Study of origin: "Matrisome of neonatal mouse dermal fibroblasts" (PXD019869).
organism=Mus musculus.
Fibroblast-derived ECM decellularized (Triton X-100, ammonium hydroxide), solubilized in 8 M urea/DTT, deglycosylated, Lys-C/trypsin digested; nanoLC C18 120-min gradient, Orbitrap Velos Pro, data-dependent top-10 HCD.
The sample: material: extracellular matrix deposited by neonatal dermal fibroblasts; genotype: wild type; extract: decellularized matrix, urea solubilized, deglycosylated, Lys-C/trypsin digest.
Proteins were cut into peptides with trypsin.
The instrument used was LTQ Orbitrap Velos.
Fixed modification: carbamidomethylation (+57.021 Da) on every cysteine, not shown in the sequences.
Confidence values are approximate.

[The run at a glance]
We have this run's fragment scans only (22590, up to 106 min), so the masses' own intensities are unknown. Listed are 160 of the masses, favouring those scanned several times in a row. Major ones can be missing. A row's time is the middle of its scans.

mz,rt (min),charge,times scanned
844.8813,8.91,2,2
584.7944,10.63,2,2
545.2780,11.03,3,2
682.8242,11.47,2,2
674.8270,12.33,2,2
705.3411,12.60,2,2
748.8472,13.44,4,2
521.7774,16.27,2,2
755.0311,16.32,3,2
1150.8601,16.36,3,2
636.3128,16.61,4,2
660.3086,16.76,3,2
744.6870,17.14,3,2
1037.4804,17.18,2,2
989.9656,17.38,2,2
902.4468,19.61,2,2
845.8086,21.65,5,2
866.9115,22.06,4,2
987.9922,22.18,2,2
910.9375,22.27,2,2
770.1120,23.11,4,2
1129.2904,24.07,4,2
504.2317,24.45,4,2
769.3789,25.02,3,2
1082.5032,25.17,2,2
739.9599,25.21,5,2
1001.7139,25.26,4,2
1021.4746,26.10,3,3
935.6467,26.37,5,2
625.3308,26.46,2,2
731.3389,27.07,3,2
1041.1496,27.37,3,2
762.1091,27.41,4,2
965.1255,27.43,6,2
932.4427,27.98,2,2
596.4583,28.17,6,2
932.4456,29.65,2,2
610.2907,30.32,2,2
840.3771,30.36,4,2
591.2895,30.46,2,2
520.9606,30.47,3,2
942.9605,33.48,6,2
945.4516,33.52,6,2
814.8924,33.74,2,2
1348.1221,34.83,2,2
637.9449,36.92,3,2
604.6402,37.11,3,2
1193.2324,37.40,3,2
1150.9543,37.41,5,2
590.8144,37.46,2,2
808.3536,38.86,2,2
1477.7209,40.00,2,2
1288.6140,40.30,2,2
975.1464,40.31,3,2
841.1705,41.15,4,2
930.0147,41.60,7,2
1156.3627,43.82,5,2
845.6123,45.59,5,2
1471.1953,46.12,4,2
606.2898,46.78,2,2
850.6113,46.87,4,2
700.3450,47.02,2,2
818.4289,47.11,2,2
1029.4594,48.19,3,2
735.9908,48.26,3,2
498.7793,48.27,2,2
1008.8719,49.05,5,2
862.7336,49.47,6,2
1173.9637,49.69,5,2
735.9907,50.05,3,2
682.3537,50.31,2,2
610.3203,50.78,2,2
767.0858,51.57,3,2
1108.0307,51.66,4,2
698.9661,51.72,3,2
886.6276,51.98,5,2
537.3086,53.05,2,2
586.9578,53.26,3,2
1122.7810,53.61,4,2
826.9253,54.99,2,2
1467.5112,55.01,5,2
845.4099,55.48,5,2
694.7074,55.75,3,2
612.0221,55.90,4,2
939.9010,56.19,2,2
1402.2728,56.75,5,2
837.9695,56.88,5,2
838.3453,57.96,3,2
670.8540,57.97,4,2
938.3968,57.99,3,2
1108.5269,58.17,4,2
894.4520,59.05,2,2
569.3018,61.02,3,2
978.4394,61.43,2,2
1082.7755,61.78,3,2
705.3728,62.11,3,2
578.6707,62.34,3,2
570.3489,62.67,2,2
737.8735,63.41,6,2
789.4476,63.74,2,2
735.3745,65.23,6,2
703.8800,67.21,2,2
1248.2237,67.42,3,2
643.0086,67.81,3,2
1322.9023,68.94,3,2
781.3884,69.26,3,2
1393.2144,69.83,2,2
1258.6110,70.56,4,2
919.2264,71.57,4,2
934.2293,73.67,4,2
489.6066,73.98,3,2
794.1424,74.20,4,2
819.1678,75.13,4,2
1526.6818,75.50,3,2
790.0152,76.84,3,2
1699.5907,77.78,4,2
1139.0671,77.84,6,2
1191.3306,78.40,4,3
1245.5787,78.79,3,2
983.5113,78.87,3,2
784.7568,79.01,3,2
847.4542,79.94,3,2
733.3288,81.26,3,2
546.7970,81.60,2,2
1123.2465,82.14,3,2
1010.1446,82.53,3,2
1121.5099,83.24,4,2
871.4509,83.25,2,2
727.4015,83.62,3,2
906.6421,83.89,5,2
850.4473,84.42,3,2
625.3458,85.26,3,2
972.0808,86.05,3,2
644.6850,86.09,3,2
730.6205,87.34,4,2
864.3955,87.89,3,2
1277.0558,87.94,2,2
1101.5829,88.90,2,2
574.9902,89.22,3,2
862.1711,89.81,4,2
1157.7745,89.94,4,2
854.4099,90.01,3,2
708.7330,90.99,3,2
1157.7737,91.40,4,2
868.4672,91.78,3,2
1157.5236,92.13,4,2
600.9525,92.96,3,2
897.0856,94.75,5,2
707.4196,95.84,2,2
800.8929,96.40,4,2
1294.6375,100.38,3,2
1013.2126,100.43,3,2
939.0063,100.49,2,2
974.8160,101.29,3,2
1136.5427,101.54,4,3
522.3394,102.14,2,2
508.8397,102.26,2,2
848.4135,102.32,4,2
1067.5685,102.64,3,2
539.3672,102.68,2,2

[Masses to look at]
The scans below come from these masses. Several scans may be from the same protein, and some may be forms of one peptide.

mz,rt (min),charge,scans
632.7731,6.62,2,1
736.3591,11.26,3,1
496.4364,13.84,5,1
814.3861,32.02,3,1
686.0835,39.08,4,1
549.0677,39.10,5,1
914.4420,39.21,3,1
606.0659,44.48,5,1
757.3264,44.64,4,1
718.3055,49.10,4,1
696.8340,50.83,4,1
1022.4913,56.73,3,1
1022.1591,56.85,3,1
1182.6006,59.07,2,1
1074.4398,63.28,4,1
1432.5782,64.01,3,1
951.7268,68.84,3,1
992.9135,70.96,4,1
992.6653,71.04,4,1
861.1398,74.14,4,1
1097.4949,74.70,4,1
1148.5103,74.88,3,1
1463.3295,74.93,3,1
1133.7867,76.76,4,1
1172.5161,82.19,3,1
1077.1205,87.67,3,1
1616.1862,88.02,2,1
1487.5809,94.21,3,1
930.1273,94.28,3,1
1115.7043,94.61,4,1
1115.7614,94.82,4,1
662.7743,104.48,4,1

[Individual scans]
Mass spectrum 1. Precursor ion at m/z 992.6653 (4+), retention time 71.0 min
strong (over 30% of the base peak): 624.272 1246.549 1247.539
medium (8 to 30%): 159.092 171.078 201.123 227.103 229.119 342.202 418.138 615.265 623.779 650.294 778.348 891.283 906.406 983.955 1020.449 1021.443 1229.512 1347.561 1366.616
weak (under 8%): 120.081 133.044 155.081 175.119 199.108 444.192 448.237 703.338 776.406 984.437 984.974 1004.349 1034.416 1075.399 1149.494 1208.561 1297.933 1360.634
Shortlist: {"DLIETCCAAGQQWAIDNDECQEIPEN[+0.9840]GAQSDICR": "outside chance, 30%", "DLIETCCAAGQQWAIDN[+0.9840]DECQEIPENGAQSDICR": "outside chance, 20%", "DLIETCCAAGQQWAIDNDECQ[+0.9840]EIPENGAQSDICR": "outside chance, 10%", "DLIETCCAAGQQWAIDNDECQEIPENGAQSDICR isolated at M+1": "outside chance, 5%"}
Protein: Fibulin-2 (Fbln2, P37889), if the peptide is right
Peak annotations (top candidate): immonium C(cam) at 133.044, immonium W at 159.092, y1 at 175.119, int(PE-CO) at 199.108, a2 at 201.123, int(PE) at 227.103, b2 at 229.119, b3 at 342.202, int(ECQ) at 418.138, y3 at 448.237, y11-H2O 2+ at 615.265, y11 2+ at 624.272, y5 at 650.294, y6 at 778.348, y8 at 906.406, y9 at 1021.443, b9 at 1034.416, y11-H2O at 1229.512, y11 at 1247.539, b12 at 1347.561, y12 at 1360.634

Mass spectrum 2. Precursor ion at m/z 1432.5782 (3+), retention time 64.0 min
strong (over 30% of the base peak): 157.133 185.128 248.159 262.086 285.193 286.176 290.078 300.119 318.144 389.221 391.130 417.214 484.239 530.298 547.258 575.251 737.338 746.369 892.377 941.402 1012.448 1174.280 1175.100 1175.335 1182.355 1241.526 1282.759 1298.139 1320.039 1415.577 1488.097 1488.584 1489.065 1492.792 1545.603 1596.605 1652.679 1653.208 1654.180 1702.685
Shortlist: {"ALTCEPGYVLTDGECTDVDECVTGTHN[+0.9840]CQAGFSCQNTK": "uncertain, 50%", "ALTCEPGYVLTDGECTDVDECVTGTHNCQ[+0.9840]AGFSCQNTK": "outside chance, 35%"}
Positional isomers that this scan does not fully resolve.
Protein: Fibulin-2 (Fbln2, P37889)
Peak annotations (top candidate): a2 at 157.133, b2 at 185.128, y2 at 248.159, b3 at 286.176, int(PGY) at 318.144, int(TCE) at 391.130, int(PGYV) at 417.214, int(PGYVL) at 530.298, b5 at 575.251, y6 at 737.338, b8 at 892.377, y8 at 941.402, y9 at 1012.448, y12 at 1415.577, y26 2+ at 1488.584, y28 2+ at 1596.605, y30 2+ at 1702.685

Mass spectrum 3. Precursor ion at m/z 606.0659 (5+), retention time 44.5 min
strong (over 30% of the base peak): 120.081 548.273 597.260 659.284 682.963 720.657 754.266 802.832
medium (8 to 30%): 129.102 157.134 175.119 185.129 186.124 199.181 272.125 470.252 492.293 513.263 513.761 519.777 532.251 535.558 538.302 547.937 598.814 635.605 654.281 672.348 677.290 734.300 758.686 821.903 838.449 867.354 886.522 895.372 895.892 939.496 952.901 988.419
Shortlist: {"CSCAAGFLLAADGKHCEDVNECETRR": "probable, 90%"}
Protein: Fibulin-2 (Fbln2, P37889)
Peak annotations: immonium F at 120.081, int(LA-CO) at 157.134, y1 at 175.119, int(LA) at 185.129, int(GK) at 186.124, y8 2+ at 532.251, y12 3+ at 535.558, y14 3+ at 597.260, y15 3+ at 635.605, y10 2+ at 654.281, y16 3+ at 659.284, y17 3+ at 682.963, y18 3+ at 720.657, y11 2+ at 734.300, b7 at 754.266, y12 2+ at 802.832, b8 at 867.354, y15 2+ at 952.901, y16 2+ at 988.419

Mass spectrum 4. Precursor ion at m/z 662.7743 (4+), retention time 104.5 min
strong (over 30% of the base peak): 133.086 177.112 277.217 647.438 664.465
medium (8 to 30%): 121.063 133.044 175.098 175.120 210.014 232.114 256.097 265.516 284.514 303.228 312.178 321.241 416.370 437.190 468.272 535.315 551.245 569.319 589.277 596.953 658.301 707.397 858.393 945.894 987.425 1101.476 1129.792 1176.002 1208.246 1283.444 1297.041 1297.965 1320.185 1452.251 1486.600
Shortlist: {"GYHANEEGSECVDVNECETGVHR": "probable, 90%"}
Protein: Fibulin-2 (Fbln2, P37889)
Peak annotations: immonium C(cam) at 133.044, y1 at 175.120, y2 at 312.178, y4 at 468.272, y9 2+ at 551.245, y5 at 569.319, y11 2+ at 658.301, y7 at 858.393, y8 at 987.425, y9 at 1101.476

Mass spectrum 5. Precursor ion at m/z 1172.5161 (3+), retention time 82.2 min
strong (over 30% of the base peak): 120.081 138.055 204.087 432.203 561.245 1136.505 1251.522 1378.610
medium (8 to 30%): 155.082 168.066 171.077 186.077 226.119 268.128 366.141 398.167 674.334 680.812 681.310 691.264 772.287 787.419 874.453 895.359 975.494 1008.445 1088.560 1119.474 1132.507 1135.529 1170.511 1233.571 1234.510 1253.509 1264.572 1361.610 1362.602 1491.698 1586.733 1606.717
Shortlist: {"QRCMDGFLQDPEGNCVDINECTSLLEPCR isolated at M+2": "probable, 85%", "QRCMDGFLQDPEGN[+0.9840]CVDINECTSLLEPCR isolated at M+1": "outside chance, 15%"}
A deamidated peptide is hard to tell from a heavier isotope of the unmodified one.
Protein: Fibulin-2 (Fbln2, P37889)
Peak annotations (top candidate): immonium F at 120.081, int(PEGN) at 398.167, y3 at 432.203, y4 at 561.245, y5 at 674.334, y11-H2O 2+ at 680.812, y11-H2O 2+ M+1 at 681.310, b5 at 691.264, y6 at 787.419, y7 at 874.453, b7 at 895.359, y8 at 975.494, b8 at 1008.445, b9-NH3 at 1119.474, y9 at 1135.529, b9 at 1136.505, b10-NH3 at 1234.510, b10 at 1251.522, y10 at 1264.572, y11 at 1378.610, y12 at 1491.698, y13 at 1606.717

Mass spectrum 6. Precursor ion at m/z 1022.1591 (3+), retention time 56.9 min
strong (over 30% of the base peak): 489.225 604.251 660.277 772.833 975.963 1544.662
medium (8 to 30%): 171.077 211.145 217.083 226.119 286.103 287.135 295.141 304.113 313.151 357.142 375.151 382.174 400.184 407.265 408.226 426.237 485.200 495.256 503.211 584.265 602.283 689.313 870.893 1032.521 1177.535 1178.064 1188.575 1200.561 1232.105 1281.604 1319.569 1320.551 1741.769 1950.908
Shortlist: {"SESAQVSPNTIPLPVPQPNTCKDN[+0.9840]GPCR": "probable, 90%"}
Protein: Fibulin-2 (Fbln2, P37889)
Peak annotations: int(IP) at 211.145, b2 at 217.083, int(PQ) at 226.119, b3-H2O at 286.103, int(SAQ) at 287.135, int(PNT-H2O) at 295.141, b3 at 304.113, int(PNT) at 313.151, b4-H2O at 357.142, b4 at 375.151, int(SPNT) at 400.184, int(PLPV) at 407.265, int(PNTI) at 426.237, b5-H2O at 485.200, y4 at 489.225, b5 at 503.211, b6-H2O at 584.265, b6 at 602.283, y5 at 604.251, y11 2+ at 660.277, b7 at 689.313, y13 2+ at 772.833, y15 2+ at 870.893, y17 2+ at 975.963, y21 2+ at 1188.575, y22 2+ at 1232.105, y13 at 1544.662, y17 at 1950.908

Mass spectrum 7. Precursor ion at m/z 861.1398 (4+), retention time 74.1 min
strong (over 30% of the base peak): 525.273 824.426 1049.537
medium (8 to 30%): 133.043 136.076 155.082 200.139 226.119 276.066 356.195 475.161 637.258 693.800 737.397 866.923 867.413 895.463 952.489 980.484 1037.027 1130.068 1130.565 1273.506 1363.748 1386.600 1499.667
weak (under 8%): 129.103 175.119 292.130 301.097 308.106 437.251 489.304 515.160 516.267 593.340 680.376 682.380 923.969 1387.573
Shortlist: {"FCDVKDETYDLLYQQCDAQPGASGSGVYVR": "probable, 90%"}
Protein: Serine protease 23 (Prss23, Q9D6X6)
Peak annotations: immonium C(cam) at 133.043, immonium Y at 136.076, int(PG) at 155.082, y1 at 175.119, int(QP) at 226.119, int(CD) at 276.066, int(YQ) at 292.130, b2 at 308.106, y3 at 437.251, int(QCDA) at 475.161, y11-H2O 2+ at 516.267, y11 2+ at 525.273, y5 at 593.340, b10 2+ at 637.258, y6 at 680.376, b11 2+ at 693.800, y7 at 737.397, y8 at 824.426, y9 at 895.463, y10 at 952.489, y11 at 1049.537, b10 at 1273.506, b11 at 1386.600, b12 at 1499.667

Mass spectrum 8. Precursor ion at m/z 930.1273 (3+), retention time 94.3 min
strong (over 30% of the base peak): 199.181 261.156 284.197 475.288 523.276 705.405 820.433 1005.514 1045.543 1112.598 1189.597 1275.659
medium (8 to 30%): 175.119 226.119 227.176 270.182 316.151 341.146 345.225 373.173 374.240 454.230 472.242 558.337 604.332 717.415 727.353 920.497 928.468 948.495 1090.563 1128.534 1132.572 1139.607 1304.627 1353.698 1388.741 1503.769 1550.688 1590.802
Shortlist: {"IIGIFSGHQWVDMN[+0.9840]GSPQDFNVAVR": "probable, 95%"}
Protein: Serine protease 23 (Prss23, Q9D6X6)
Peak annotations: y1 at 175.119, a2 at 199.181, int(PQ) at 226.119, b2 at 227.176, int(VAV) at 270.182, b3 at 284.197, int(PQD) at 341.146, y3 at 345.225, y9 2+ at 523.276, y5 at 558.337, y6 at 705.405, y7 at 820.433, y8 at 948.495, y9 at 1045.543, y10 at 1132.572, b10 at 1139.607, y11 at 1189.597, y12 at 1304.627, b12 at 1353.698, y14 at 1550.688

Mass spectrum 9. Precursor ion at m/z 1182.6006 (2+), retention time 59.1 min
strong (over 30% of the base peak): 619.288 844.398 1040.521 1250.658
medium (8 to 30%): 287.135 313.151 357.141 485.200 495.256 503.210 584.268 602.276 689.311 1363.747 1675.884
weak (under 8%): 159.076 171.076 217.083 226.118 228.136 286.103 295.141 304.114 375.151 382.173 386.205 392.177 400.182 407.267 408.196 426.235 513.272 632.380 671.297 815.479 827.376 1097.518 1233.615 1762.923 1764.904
Relative to scan 6, the neutral mass is about 700.27 Da lighter. Shared peaks include that scan's b2, b3, b4, b5, b6 and b7. Shifted by that mass: that scan's y13 to 844.398 (y7 here), y17 to 1250.658 (y11 here).
Shortlist: {"SESAQVSPNTIPLPVPQPNTCK": "secure, 99%"}
Protein: Fibulin-2 (Fbln2, P37889)
Peak annotations: int(SA) at 159.076, b2 at 217.083, int(PQ) at 226.118, int(QV) at 228.136, b3-H2O at 286.103, int(SAQ) at 287.135, int(PNT-H2O) at 295.141, b3 at 304.114, int(PNT) at 313.151, b4-H2O at 357.141, b4 at 375.151, int(SAQV) at 386.205, int(SPNT) at 400.182, int(PLPV) at 407.267, y3 at 408.196, int(PNTI) at 426.235, b5-H2O at 485.200, b5 at 503.210, b6-H2O at 584.268, b6 at 602.276, y5 at 619.288, int(PLPVPQ) at 632.380, b7-H2O at 671.297, b7 at 689.311, y7-NH3 at 827.376, y7 at 844.398, y9 at 1040.521, b11-NH3 at 1097.518, y11 at 1250.658, y12 at 1363.747, y15 at 1675.884, y16 at 1762.923

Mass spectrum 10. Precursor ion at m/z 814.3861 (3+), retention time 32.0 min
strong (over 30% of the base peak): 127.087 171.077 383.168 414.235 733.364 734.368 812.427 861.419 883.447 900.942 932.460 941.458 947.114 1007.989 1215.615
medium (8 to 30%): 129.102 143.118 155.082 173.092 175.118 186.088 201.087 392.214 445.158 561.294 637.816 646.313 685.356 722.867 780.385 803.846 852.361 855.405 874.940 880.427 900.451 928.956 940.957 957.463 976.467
Shortlist: {"AEEDIDPNSVHSVPRGDLDGSTK isolated at M+3": "probable, 90%"}
Protein: Fibulin-2 (Fbln2, P37889)
Peak annotations: y1-H2O at 129.102, a2 at 173.092, b2 at 201.087, y4 at 392.214, b4 at 445.158, y17-NH3 2+ at 874.940, y17 2+ at 883.447, y18 2+ at 940.957, y18 2+ M+1 at 941.458, b18-H2O 2+ at 957.463

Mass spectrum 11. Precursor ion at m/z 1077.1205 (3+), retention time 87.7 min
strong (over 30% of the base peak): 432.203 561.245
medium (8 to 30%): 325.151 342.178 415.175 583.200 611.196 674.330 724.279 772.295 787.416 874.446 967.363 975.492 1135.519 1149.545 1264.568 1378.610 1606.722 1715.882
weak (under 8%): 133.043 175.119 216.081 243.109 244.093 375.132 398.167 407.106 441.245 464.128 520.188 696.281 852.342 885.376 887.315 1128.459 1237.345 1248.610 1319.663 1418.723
Shortlist: {"CMDGFLQDPEGNCVDINECTSLLEPCR": "secure, 99%"}
Protein: Fibulin-2 (Fbln2, P37889)
Peak annotations: a1 at 133.043, y1 at 175.119, int(QD) at 244.093, int(CVD) at 375.132, int(PEGN) at 398.167, b3 at 407.106, y3-NH3 at 415.175, y3 at 432.203, b4 at 464.128, y4 at 561.245, a5 at 583.200, b5 at 611.196, y5 at 674.330, a6 at 696.281, b6 at 724.279, y6 at 787.416, b7 at 852.342, y7 at 874.446, b8 at 967.363, y8 at 975.492, y9 at 1135.519, y10 at 1264.568, y11 at 1378.610, y13 at 1606.722

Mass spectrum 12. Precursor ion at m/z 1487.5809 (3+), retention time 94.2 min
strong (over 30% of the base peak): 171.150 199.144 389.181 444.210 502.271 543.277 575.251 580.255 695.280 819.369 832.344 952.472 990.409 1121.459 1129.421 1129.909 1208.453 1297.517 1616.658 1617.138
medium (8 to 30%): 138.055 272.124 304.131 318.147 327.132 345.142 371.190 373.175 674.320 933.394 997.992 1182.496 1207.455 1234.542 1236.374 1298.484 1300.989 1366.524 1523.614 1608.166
Shortlist: {"VVGDTAMCSCFPGYAIMADGVSCEDQ[+0.9840]DECLMGTHDCSWK": "favoured, 65%"}
Protein: Fibulin-2 (Fbln2, P37889), if the peptide is right
Peak annotations: a2 at 171.150, b2 at 199.144, int(VGD) at 272.124, int(TAM) at 304.131, int(PGY) at 318.147, int(GDTA) at 345.142, b4 at 371.190, int(VGDT) at 373.175, int(PGYA) at 389.181, int(PGYAI) at 502.271, b6 at 543.277, y4 at 580.255, b7 at 674.320, y5 at 695.280, y6 at 832.344, y7 at 933.394, y8 at 990.409, y9 at 1121.459, y18 2+ at 1129.909, y10 at 1234.542, y22 2+ at 1300.989, y23 2+ at 1366.524, y12 at 1523.614, b15 at 1616.658, y28 2+ at 1617.138

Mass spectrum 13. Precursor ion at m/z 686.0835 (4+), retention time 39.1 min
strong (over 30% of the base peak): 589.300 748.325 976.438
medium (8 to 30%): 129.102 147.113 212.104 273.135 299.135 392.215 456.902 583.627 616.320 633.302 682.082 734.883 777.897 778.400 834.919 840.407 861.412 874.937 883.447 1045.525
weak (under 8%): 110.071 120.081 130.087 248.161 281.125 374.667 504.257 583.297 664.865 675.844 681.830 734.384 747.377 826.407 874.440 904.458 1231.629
Shortlist: {"FRAEEDIDPNSVHSVPRGDLDGSTK": "secure, 99%"}
Protein: Fibulin-2 (Fbln2, P37889)
Peak annotations: immonium H at 110.071, immonium F at 120.081, y1-H2O at 129.102, y1-NH3 at 130.087, y1 at 147.113, int(PN) at 212.104, y2 at 248.161, int(PNS-H2O) at 281.125, int(PNS) at 299.135, b6 2+ at 374.667, y4 at 392.215, y13 3+ at 456.902, b4 at 504.257, y17 3+ at 589.300, y12 2+ at 616.320, b5 at 633.302, y13-H2O 2+ at 675.844, precursor-NH3 4+ at 681.830, precursor-NH3 4+ M+1 at 682.082, y14 2+ at 734.384, y14 2+ M+1 at 734.883, b6 at 748.325, y15 2+ at 777.897, y15 2+ M+1 at 778.400, y16-NH3 2+ at 826.407, y16 2+ at 834.919, b7 at 861.412, y17-H2O 2+ at 874.440, y17-NH3 2+ at 874.937, y17 2+ at 883.447, b8 at 976.438, y10 at 1045.525, y12 at 1231.629

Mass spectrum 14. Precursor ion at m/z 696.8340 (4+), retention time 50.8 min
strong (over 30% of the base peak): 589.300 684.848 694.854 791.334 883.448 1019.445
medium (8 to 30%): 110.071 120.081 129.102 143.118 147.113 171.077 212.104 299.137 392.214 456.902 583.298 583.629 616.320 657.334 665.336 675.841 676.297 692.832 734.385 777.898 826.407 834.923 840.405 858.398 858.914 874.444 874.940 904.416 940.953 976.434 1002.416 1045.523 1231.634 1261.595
Shortlist: {"[+43.0058]-FRAEEDIDPNSVHSVPRGDLDGSTK": "uncertain, 45%"}
Protein: Fibulin-2 (Fbln2, P37889), if the peptide is right
Peak annotations: immonium H at 110.071, immonium F at 120.081, y1-H2O at 129.102, y1 at 147.113, int(PN) at 212.104, int(PNS) at 299.137, y4 at 392.214, y13 3+ at 456.902, y17 3+ at 589.300, y12 2+ at 616.320, y19 3+ at 665.336, y13-H2O 2+ at 675.841, y13 2+ at 684.848, y14 2+ at 734.385, y15 2+ at 777.898, b6 at 791.334, y16-NH3 2+ at 826.407, y16 2+ at 834.923, y17-H2O 2+ at 874.444, y17-NH3 2+ at 874.940, y17 2+ at 883.448, b7 at 904.416, y18 2+ at 940.953, b8-NH3 at 1002.416, b8 at 1019.445, y10 at 1045.523, y12 at 1231.634

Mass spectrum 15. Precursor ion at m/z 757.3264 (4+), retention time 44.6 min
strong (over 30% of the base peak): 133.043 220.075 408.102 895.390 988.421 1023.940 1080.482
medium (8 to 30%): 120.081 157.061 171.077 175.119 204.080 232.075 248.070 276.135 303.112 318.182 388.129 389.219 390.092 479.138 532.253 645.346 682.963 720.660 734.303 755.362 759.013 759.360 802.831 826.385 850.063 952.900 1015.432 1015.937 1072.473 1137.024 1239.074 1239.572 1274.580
Same neutral mass as scan 3, in a different charge state and at about the same time. Recurring here: scan 3's y1, y8 2+, y11 2+, y12 2+, y15 2+, y16 2+, y17 3+ and y18 3+.
Shortlist: {"CSCAAGFLLAADGKHCEDVNECETRR": "secure, 99%"}
Protein: Fibulin-2 (Fbln2, P37889)
Peak annotations: immonium F at 120.081, a1 at 133.043, y1 at 175.119, int(CA-CO) at 204.080, a2 at 220.075, int(CA) at 232.075, b2 at 248.070, int(AGF) at 276.135, int(CAA) at 303.112, int(GFL) at 318.182, int(AGFL) at 389.219, b3-H2O at 390.092, b3 at 408.102, b4 at 479.138, y8 2+ at 532.253, y17 3+ at 682.963, y18 3+ at 720.660, y11 2+ at 734.303, y12 2+ at 802.831, y21 3+ at 826.385, y22 3+ at 850.063, y14 2+ at 895.390, y15 2+ at 952.900, y16 2+ at 988.421, y17-NH3 2+ at 1015.432, y17-NH3 2+ M+1 at 1015.937, y17 2+ at 1023.940, y18 2+ at 1080.482, y19 2+ at 1137.024, y21 2+ at 1239.074, y21 2+ M+1 at 1239.572, y22 2+ at 1274.580

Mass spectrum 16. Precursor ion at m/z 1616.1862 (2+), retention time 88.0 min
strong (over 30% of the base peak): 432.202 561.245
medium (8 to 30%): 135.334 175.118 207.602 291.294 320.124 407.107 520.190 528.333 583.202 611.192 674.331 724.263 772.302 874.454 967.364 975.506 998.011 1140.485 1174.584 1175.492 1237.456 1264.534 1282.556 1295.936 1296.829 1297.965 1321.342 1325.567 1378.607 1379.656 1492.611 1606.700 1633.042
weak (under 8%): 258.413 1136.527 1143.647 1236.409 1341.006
Shortlist: {"CMDGFLQDPEGNCVDINECTSLLEPCR isolated at M+2": "probable, 85%"}
Protein: Fibulin-2 (Fbln2, P37889)
Peak annotations: y1 at 175.118, int(DGF) at 320.124, b3 at 407.107, y3 at 432.202, y4 at 561.245, a5 at 583.202, b5 at 611.192, y5 at 674.331, y7 at 874.454, b8 at 967.364, y8 at 975.506, y11 at 1378.607, y13 at 1606.700

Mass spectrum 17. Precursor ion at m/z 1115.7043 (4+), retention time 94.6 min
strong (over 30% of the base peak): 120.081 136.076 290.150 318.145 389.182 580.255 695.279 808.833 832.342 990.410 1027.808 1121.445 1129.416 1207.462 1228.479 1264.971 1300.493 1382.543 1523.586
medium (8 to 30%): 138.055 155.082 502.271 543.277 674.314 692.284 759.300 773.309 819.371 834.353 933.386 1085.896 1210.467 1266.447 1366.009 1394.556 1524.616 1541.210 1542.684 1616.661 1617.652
Shortlist: {"VVGDTAMCSCFPGYAIMADGVSCEDQDECLMGTHDCSWK": "probable, 90%"}
Protein: Fibulin-2 (Fbln2, P37889)
Peak annotations: immonium F at 120.081, immonium Y at 136.076, int(PG) at 155.082, int(PGY) at 318.145, int(PGYA) at 389.182, b6 at 543.277, y4 at 580.255, b7 at 674.314, y5 at 695.279, y6 at 832.342, b8 at 834.353, y7 at 933.386, y8 at 990.410, y17 2+ at 1085.896, y9 at 1121.445, y18 2+ at 1129.416, y20 2+ at 1207.462, b11-H2O at 1210.467, b11 at 1228.479, y21 2+ at 1264.971, y22 2+ at 1300.493, y23 2+ at 1366.009, b13 at 1382.543, y11 at 1394.556, y12 at 1523.586, b15 at 1616.661, b15 M+1 at 1617.652

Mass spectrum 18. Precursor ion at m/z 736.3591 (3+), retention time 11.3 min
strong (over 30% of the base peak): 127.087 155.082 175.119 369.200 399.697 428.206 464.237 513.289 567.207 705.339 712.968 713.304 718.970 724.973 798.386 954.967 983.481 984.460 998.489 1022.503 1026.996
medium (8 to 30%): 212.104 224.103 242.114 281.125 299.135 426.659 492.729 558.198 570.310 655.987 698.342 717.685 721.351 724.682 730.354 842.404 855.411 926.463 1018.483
Shortlist: {"NPPSTKETEGPPGAEKPWER": "uncertain, 55%"}
Protein: Uncharacterized protein C4orf54 homolog (E0CYV9), if the peptide is right
Peak annotations: y1 at 175.119, b2 at 212.104, b8 2+ at 428.206, b9 2+ at 492.729, y19 3+ at 698.342, precursor-H2O 3+ at 730.354, b8 at 855.411, b9 at 984.460, y18 2+ at 998.489

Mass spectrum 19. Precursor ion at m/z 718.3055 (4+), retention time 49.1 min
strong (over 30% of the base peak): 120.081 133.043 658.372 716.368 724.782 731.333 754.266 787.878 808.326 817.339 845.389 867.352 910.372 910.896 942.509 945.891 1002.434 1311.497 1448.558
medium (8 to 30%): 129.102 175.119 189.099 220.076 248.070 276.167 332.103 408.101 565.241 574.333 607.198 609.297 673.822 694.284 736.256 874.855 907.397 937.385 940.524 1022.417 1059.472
Compared with scan 15, the neutral mass is about 156.08 Da lighter. Shared peaks include that scan's b2, b3 and y1. Shifted by that mass, divided by the ion's charge: that scan's y12 2+ to 724.782 (y11 2+ here), y14 2+ to 817.339 (y13 2+ here), y15 2+ to 874.855 (y14 2+ here), y16 2+ to 910.372 (y15 2+ here), y17 2+ to 945.891 (y16 2+ here).
Shortlist: {"CSCAAGFLLAADGKHCEDVNECETR": "secure, 99%"}
Protein: Fibulin-2 (Fbln2, P37889)
Peak annotations: immonium F at 120.081, a1 at 133.043, y1 at 175.119, a2 at 220.076, b2 at 248.070, y2 at 276.167, b3 at 408.101, y4 at 565.241, b6 at 607.198, y5 at 694.284, y11 2+ at 724.782, b7-H2O at 736.256, b7 at 754.266, y6 at 808.326, y13 2+ at 817.339, b8 at 867.352, y14 2+ at 874.855, y7 at 907.397, y15 2+ at 910.372, y16-NH3 2+ at 937.385, y16 2+ at 945.891, y17 2+ at 1002.434, y8 at 1022.417, y10 at 1311.497, y11 at 1448.558

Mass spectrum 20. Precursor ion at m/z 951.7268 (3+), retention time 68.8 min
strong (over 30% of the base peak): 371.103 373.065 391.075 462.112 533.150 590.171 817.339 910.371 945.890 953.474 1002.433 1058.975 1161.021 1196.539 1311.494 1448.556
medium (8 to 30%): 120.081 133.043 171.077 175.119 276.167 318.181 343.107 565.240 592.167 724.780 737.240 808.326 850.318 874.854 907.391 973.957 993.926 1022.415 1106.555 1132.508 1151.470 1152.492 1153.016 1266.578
Shortlist: none found

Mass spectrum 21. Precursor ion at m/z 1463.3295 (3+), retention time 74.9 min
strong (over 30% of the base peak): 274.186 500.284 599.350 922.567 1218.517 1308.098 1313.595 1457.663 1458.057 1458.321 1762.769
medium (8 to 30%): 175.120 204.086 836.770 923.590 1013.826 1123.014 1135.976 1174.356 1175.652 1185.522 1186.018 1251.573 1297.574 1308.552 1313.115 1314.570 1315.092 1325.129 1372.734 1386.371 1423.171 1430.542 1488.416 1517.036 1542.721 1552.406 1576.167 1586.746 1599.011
Shortlist: {"VRAEGQSCESNPNLGYPCNHVMLSCCEGEEPLIVPEVR isolated at M+1": "favoured, 80%", "VRAEGQSCESNPNLGYPCN[+0.9840]HVMLSCCEGEEPLIVPEVR": "outside chance, 5%"}
A deamidated peptide is hard to tell from a heavier isotope of the unmodified one.
Protein: Fibulin-2 (Fbln2, P37889)
Peak annotations (top candidate): y1 at 175.120, y2 at 274.186, y4 at 500.284, y5 at 599.350, y8 at 922.567, b20 2+ at 1135.976, b21 2+ at 1185.522, b21 2+ M+1 at 1186.018, b11 at 1218.517, b12-H2O at 1297.574, y22 2+ at 1313.115, b14 at 1542.721, b16 at 1762.769

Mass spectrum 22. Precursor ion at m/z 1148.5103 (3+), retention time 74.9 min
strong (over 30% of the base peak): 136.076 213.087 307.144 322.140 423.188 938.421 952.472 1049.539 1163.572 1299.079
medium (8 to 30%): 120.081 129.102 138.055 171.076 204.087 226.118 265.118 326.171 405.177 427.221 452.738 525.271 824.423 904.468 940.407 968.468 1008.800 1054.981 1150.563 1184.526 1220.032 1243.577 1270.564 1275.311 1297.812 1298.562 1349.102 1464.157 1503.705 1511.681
Shortlist: {"FCDVKDETYDLLYQ[+0.9840]QCDAQPGASGSGVYVR isolated at M+1": "outside chance, 35%", "FCDVKDETYDLLYQQCDAQ[+0.9840]PGASGSGVYVR isolated at M+1": "outside chance, 15%"}
Protein: Serine protease 23 (Prss23, Q9D6X6), if the peptide is right
Peak annotations (top candidate): immonium F at 120.081, immonium Y at 136.076, int(PGA) at 226.118, y11 2+ at 525.271, y8 at 824.423, y10 at 952.472, y11 at 1049.539

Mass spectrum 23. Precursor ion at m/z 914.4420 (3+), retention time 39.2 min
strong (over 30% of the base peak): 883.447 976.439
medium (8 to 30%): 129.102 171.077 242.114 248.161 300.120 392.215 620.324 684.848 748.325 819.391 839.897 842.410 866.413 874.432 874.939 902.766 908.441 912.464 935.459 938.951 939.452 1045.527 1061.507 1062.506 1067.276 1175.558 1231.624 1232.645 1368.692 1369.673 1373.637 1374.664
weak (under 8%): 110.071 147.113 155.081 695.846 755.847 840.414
The same neutral mass as scan 13, in a different charge state and at about the same time. Shared peaks include scan 13's b6, b8, y1, y2, y4, y10, y12 and y17 2+.
Shortlist: {"FRAEEDIDPNSVHSVPRGDLDGSTK": "probable, 90%"}
Protein: Fibulin-2 (Fbln2, P37889)
Peak annotations: immonium H at 110.071, y1-H2O at 129.102, y1 at 147.113, y2 at 248.161, y4 at 392.215, y6 at 620.324, y13 2+ at 684.848, b6 at 748.325, b13 2+ at 755.847, b15-H2O 2+ at 839.897, y17-NH3 2+ at 874.939, y17 2+ at 883.447, precursor-H2O 3+ at 908.441, b8 at 976.439, y10 at 1045.527, b19 2+ at 1061.507, b21 2+ at 1175.558, y12 at 1231.624, y13 at 1368.692, b12 at 1373.637

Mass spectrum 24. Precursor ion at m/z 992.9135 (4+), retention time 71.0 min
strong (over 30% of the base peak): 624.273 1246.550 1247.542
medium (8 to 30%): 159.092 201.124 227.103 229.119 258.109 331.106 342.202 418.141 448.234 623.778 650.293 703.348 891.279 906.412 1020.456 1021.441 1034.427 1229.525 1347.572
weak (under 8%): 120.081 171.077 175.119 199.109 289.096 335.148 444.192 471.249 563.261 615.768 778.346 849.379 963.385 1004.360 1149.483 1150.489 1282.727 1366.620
Shortlist: {"DLIETCCAAGQQWAIDN[+0.9840]DECQEIPEN[+0.9840]GAQSDICR": "uncertain, 40%", "DLIETCCAAGQQWAIDN[+0.9840]DECQEIPENGAQSDICR isolated at M+1": "outside chance, 20%", "DLIETCCAAGQQWAIDNDECQ[+0.9840]EIPEN[+0.9840]GAQSDICR": "outside chance, 15%", "DLIETCCAAGQQWAIDN[+0.9840]DECQ[+0.9840]EIPENGAQSDICR": "outside chance, 5%"}
Protein: Fibulin-2 (Fbln2, P37889)
Peak annotations (top candidate): immonium W at 159.092, y1 at 175.119, int(PE-CO) at 199.109, a2 at 201.124, int(PE) at 227.103, b2 at 229.119, int(QE) at 258.109, int(CQ) at 289.096, y2 at 335.148, b3 at 342.202, int(ECQ) at 418.141, y3 at 448.234, b4 at 471.249, y4 at 563.261, y11-NH3 2+ at 615.768, y11 2+ at 624.273, y5 at 650.293, y6 at 778.346, y7 at 849.379, y8 at 906.412, b8 at 963.385, y9 at 1021.441, b9 at 1034.427, y10 at 1150.489, y11-H2O at 1229.525, y11 at 1247.542, b12 at 1347.572

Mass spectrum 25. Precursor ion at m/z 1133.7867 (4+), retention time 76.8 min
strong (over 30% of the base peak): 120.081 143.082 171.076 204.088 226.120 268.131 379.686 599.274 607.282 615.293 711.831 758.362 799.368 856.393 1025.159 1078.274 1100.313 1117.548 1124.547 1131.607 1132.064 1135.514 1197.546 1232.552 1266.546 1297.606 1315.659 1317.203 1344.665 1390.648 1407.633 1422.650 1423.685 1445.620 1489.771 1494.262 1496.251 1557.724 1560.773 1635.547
Shortlist: unknown

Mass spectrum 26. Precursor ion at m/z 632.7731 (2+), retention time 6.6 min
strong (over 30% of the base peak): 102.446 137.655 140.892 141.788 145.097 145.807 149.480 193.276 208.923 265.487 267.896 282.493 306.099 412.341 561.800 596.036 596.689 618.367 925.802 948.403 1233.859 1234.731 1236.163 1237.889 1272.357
Shortlist: {"RCWNGQGACR": "uncertain, 60%"}
Protein: Beta-defensin 25 (Defb25, Q30KN8), if the peptide is right
Peak annotations: y8 at 948.403

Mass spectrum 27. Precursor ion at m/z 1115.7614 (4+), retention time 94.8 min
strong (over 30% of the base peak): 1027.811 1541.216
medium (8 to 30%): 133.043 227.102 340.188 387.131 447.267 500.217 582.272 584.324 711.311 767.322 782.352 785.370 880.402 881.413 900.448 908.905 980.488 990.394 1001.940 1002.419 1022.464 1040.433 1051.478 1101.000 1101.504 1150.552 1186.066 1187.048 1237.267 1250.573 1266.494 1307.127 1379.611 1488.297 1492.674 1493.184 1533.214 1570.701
Shortlist: {"ISCQFMLCPELPPNCIEAVVVADSCPQCGQVGCVHSGRK": "probable, 90%"}
Protein: Fibulin-2 (Fbln2, P37889)
Peak annotations: immonium C(cam) at 133.043, int(PE) at 227.102, int(PEL) at 340.188, int(CPE) at 387.131, y4 at 447.267, int(LCPE) at 500.217, int(PPNCI) at 582.272, y5 at 584.324, int(PPNCIE) at 711.311, b6 at 767.322, y14 2+ at 785.370, b7 at 880.402, y8 at 900.448, y16 2+ at 908.905, y18 2+ at 1001.940, y28 3+ at 1027.811, b8 at 1040.433, y19 2+ at 1051.478, y20 2+ at 1101.000, y20 2+ M+1 at 1101.504, y21 2+ at 1150.552, y22 2+ at 1186.066, y23 2+ at 1250.573, y24 2+ at 1307.127, b11 at 1379.611, y27 2+ at 1492.674, y27 2+ M+1 at 1493.184, y28 2+ at 1541.216

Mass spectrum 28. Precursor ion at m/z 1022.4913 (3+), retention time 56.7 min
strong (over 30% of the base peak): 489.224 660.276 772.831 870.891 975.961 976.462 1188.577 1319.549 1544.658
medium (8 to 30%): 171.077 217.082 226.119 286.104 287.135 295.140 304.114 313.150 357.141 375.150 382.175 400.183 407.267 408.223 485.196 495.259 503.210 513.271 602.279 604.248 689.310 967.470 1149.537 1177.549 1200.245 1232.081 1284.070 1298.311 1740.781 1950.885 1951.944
Shortlist: {"SESAQVSPNTIPLPVPQPNTCKDN[+0.9840]GPCR isolated at M+1": "probable, 90%"}
Protein: Fibulin-2 (Fbln2, P37889)
Peak annotations: b2 at 217.082, int(PQ) at 226.119, b3-H2O at 286.104, int(SAQ) at 287.135, int(PNT-H2O) at 295.140, b3 at 304.114, int(PNT) at 313.150, b4-H2O at 357.141, b4 at 375.150, int(SPNT) at 400.183, int(PLPV) at 407.267, b5-H2O at 485.196, y4 at 489.224, b5 at 503.210, b6 at 602.279, y5 at 604.248, y11 2+ at 660.276, b7 at 689.310, y13 2+ at 772.831, y15 2+ at 870.891, y17 2+ at 975.961, y17 2+ M+1 at 976.462, y21 2+ at 1188.577, y22 2+ at 1232.081, y11 at 1319.549, y13 at 1544.658, y15 at 1740.781

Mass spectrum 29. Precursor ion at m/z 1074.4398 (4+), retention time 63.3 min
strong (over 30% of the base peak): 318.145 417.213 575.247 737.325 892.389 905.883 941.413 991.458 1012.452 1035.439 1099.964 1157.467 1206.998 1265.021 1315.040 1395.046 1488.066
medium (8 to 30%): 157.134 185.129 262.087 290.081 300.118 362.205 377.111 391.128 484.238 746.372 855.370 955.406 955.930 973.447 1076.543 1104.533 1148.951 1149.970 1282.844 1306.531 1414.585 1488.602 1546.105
Shortlist: {"ALTCEPGYVLTDGECTDVDECVTGTHNCQAGFSCQNTK": "probable, 90%"}
Protein: Fibulin-2 (Fbln2, P37889)
Peak annotations: a2 at 157.134, b2 at 185.129, int(TC) at 262.087, int(CE) at 290.081, int(PGY) at 318.145, y3 at 362.205, int(CTD) at 377.111, int(TCE) at 391.128, int(PGYV) at 417.213, b5 at 575.247, y6 at 737.325, y15 2+ at 855.370, b8 at 892.389, y16 2+ at 905.883, y8 at 941.413, y17 2+ at 955.406, b9-H2O at 973.447, b9 at 991.458, y9 at 1012.452, y18 2+ at 1035.439, a10 at 1076.543, y19 2+ at 1099.964, b10 at 1104.533, y20-NH3 2+ at 1148.951, y20 2+ at 1157.467, y21 2+ at 1206.998, y23-NH3 2+ at 1306.531, y23 2+ at 1315.040, y24 2+ at 1395.046, y12 at 1414.585, y26 2+ at 1488.066

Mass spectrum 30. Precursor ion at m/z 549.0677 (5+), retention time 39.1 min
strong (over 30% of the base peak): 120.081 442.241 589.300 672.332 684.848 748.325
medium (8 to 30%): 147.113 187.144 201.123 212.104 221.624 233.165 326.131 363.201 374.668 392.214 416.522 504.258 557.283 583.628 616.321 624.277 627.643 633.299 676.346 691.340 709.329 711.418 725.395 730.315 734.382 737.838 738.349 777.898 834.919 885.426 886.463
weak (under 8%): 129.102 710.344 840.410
Same neutral mass as scan 23, at another charge and at about the same time. Shared peaks include scan 23's b6, y1, y4 and y13 2+.
Shortlist: {"FRAEEDIDPNSVHSVPRGDLDGSTK": "secure, 99%"}
Protein: Fibulin-2 (Fbln2, P37889)
Peak annotations: immonium F at 120.081, y1-H2O at 129.102, y1 at 147.113, int(PN) at 212.104, b6 2+ at 374.668, y4 at 392.214, int(RGDL) at 442.241, b4 at 504.258, y17 3+ at 589.300, y12 2+ at 616.321, y18 3+ at 627.643, b5 at 633.299, y13 2+ at 684.848, b6-H2O at 730.315, y14 2+ at 734.382, b6 at 748.325, y15 2+ at 777.898, y16 2+ at 834.919

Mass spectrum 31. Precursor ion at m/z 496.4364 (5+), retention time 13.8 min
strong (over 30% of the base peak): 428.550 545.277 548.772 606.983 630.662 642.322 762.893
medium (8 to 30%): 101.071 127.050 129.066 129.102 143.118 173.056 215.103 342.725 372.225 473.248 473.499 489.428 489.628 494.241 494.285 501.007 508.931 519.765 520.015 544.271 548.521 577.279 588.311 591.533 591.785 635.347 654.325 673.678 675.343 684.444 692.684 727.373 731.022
Shortlist: no confident match

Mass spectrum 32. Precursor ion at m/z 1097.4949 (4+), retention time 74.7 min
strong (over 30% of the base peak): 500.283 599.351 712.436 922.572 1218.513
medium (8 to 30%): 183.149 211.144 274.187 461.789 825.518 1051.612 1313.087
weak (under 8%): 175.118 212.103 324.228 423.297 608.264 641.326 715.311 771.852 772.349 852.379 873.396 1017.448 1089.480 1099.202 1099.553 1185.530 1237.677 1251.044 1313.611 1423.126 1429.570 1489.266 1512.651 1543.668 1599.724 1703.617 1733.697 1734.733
Shortlist: {"VRAEGQSCESNPNLGYPCNHVMLSCCEGEEPLIVPEVR": "probable, 90%"}
Protein: Fibulin-2 (Fbln2, P37889)
Peak annotations: y1 at 175.118, int(PL-CO) at 183.149, int(PL) at 211.144, int(NP) at 212.103, y2 at 274.187, int(PLI) at 324.228, int(PLIV) at 423.297, y8 2+ at 461.789, y4 at 500.283, y5 at 599.351, int(PCNHV) at 608.264, y6 at 712.436, b13 2+ at 715.311, b14 2+ at 771.852, b14 2+ M+1 at 772.349, y7 at 825.518, y8 at 922.572, b9 at 1017.448, y9 at 1051.612, b21 2+ at 1185.530, b11 at 1218.513, y11 at 1237.677, b22 2+ at 1251.044, y22 2+ at 1313.087, y24 2+ at 1423.126, b15 at 1599.724

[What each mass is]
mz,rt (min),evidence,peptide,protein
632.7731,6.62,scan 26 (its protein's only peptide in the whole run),RCWNGQGACR (uncertain),"Defb25, if the peptide is right (rests on one peptide)"
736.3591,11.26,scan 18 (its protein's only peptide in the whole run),NPPSTKETEGPPGAEKPWER (uncertain),"Uncharacterized protein C4orf54 homolog (E0CYV9), if the peptide is right (rests on one peptide)"
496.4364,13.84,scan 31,unassigned,-
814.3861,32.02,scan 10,AEEDIDPNSVHSVPRGDLDGSTK isolated at M+3,Fbln2
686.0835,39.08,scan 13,FRAEEDIDPNSVHSVPRGDLDGSTK,Fbln2
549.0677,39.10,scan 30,FRAEEDIDPNSVHSVPRGDLDGSTK,Fbln2
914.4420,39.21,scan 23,FRAEEDIDPNSVHSVPRGDLDGSTK,Fbln2
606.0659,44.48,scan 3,CSCAAGFLLAADGKHCEDVNECETRR,Fbln2
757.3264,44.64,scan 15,CSCAAGFLLAADGKHCEDVNECETRR,Fbln2
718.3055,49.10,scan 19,CSCAAGFLLAADGKHCEDVNECETR,Fbln2
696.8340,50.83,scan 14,[+43.0058]-FRAEEDIDPNSVHSVPRGDLDGSTK (only a guess),"Fbln2, if the peptide is right"
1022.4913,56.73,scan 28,SESAQVSPNTIPLPVPQPNTCKDN[+0.9840]GPCR isolated at M+1,Fbln2
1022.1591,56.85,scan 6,SESAQVSPNTIPLPVPQPNTCKDN[+0.9840]GPCR,Fbln2
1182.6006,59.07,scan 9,SESAQVSPNTIPLPVPQPNTCK,Fbln2
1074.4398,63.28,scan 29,ALTCEPGYVLTDGECTDVDECVTGTHNCQAGFSCQNTK,Fbln2
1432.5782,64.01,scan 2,ALTCEPGYVLTDGECTDVDECVTGTHN[+0.9840]CQAGFSCQNTK (site uncertain),Fbln2
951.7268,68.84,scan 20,unassigned,-
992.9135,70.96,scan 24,DLIETCCAAGQQWAIDN[+0.9840]DECQEIPEN[+0.9840]GAQSDICR (modification uncertain),Fbln2
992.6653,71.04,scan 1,DLIETCCAAGQQWAIDNDECQEIPEN[+0.9840]GAQSDICR (only a guess),"Fbln2, if the peptide is right"
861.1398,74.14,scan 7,FCDVKDETYDLLYQQCDAQPGASGSGVYVR,Prss23
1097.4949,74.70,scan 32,VRAEGQSCESNPNLGYPCNHVMLSCCEGEEPLIVPEVR,Fbln2
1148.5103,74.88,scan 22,FCDVKDETYDLLYQ[+0.9840]QCDAQPGASGSGVYVR isolated at M+1 (only a guess),"Prss23, if the peptide is right"
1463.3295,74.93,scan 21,VRAEGQSCESNPNLGYPCNHVMLSCCEGEEPLIVPEVR isolated at M+1 (uncertain),Fbln2
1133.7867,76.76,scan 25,unassigned,-
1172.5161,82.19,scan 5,QRCMDGFLQDPEGNCVDINECTSLLEPCR isolated at M+2,Fbln2
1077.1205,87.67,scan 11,CMDGFLQDPEGNCVDINECTSLLEPCR,Fbln2
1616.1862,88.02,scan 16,CMDGFLQDPEGNCVDINECTSLLEPCR isolated at M+2,Fbln2
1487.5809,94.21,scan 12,VVGDTAMCSCFPGYAIMADGVSCEDQ[+0.9840]DECLMGTHDCSWK (uncertain),"Fbln2, if the peptide is right"
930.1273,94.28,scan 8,IIGIFSGHQWVDMN[+0.9840]GSPQDFNVAVR,Prss23
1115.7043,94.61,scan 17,VVGDTAMCSCFPGYAIMADGVSCEDQDECLMGTHDCSWK,Fbln2
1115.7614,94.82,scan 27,ISCQFMLCPELPPNCIEAVVVADSCPQCGQVGCVHSGRK,Fbln2
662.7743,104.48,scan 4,GYHANEEGSECVDVNECETGVHR,Fbln2

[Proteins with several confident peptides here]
- Scans 2, 3, 4, 5, 6, 9, 10, 11, 13, 15, 16, 17, 19, 21, 23, 24, 27, 28, 29, 30 and 32: 14 peptides of Fibulin-2 (Fbln2, P37889). These scans cover residues 106-144, 405-463, 518-555, 653-680, 685-723, 785-822, 831-859, 883-905 and 963-988 of its 1221 residues. Scans 1, 12 and 14 may belong here too.
- Scans 7 and 8: 2 peptides of Serine protease 23 (Prss23, Q9D6X6). These scans cover residues 293-322 and 335-359 of its 382 residues. Scan 22 may belong here too.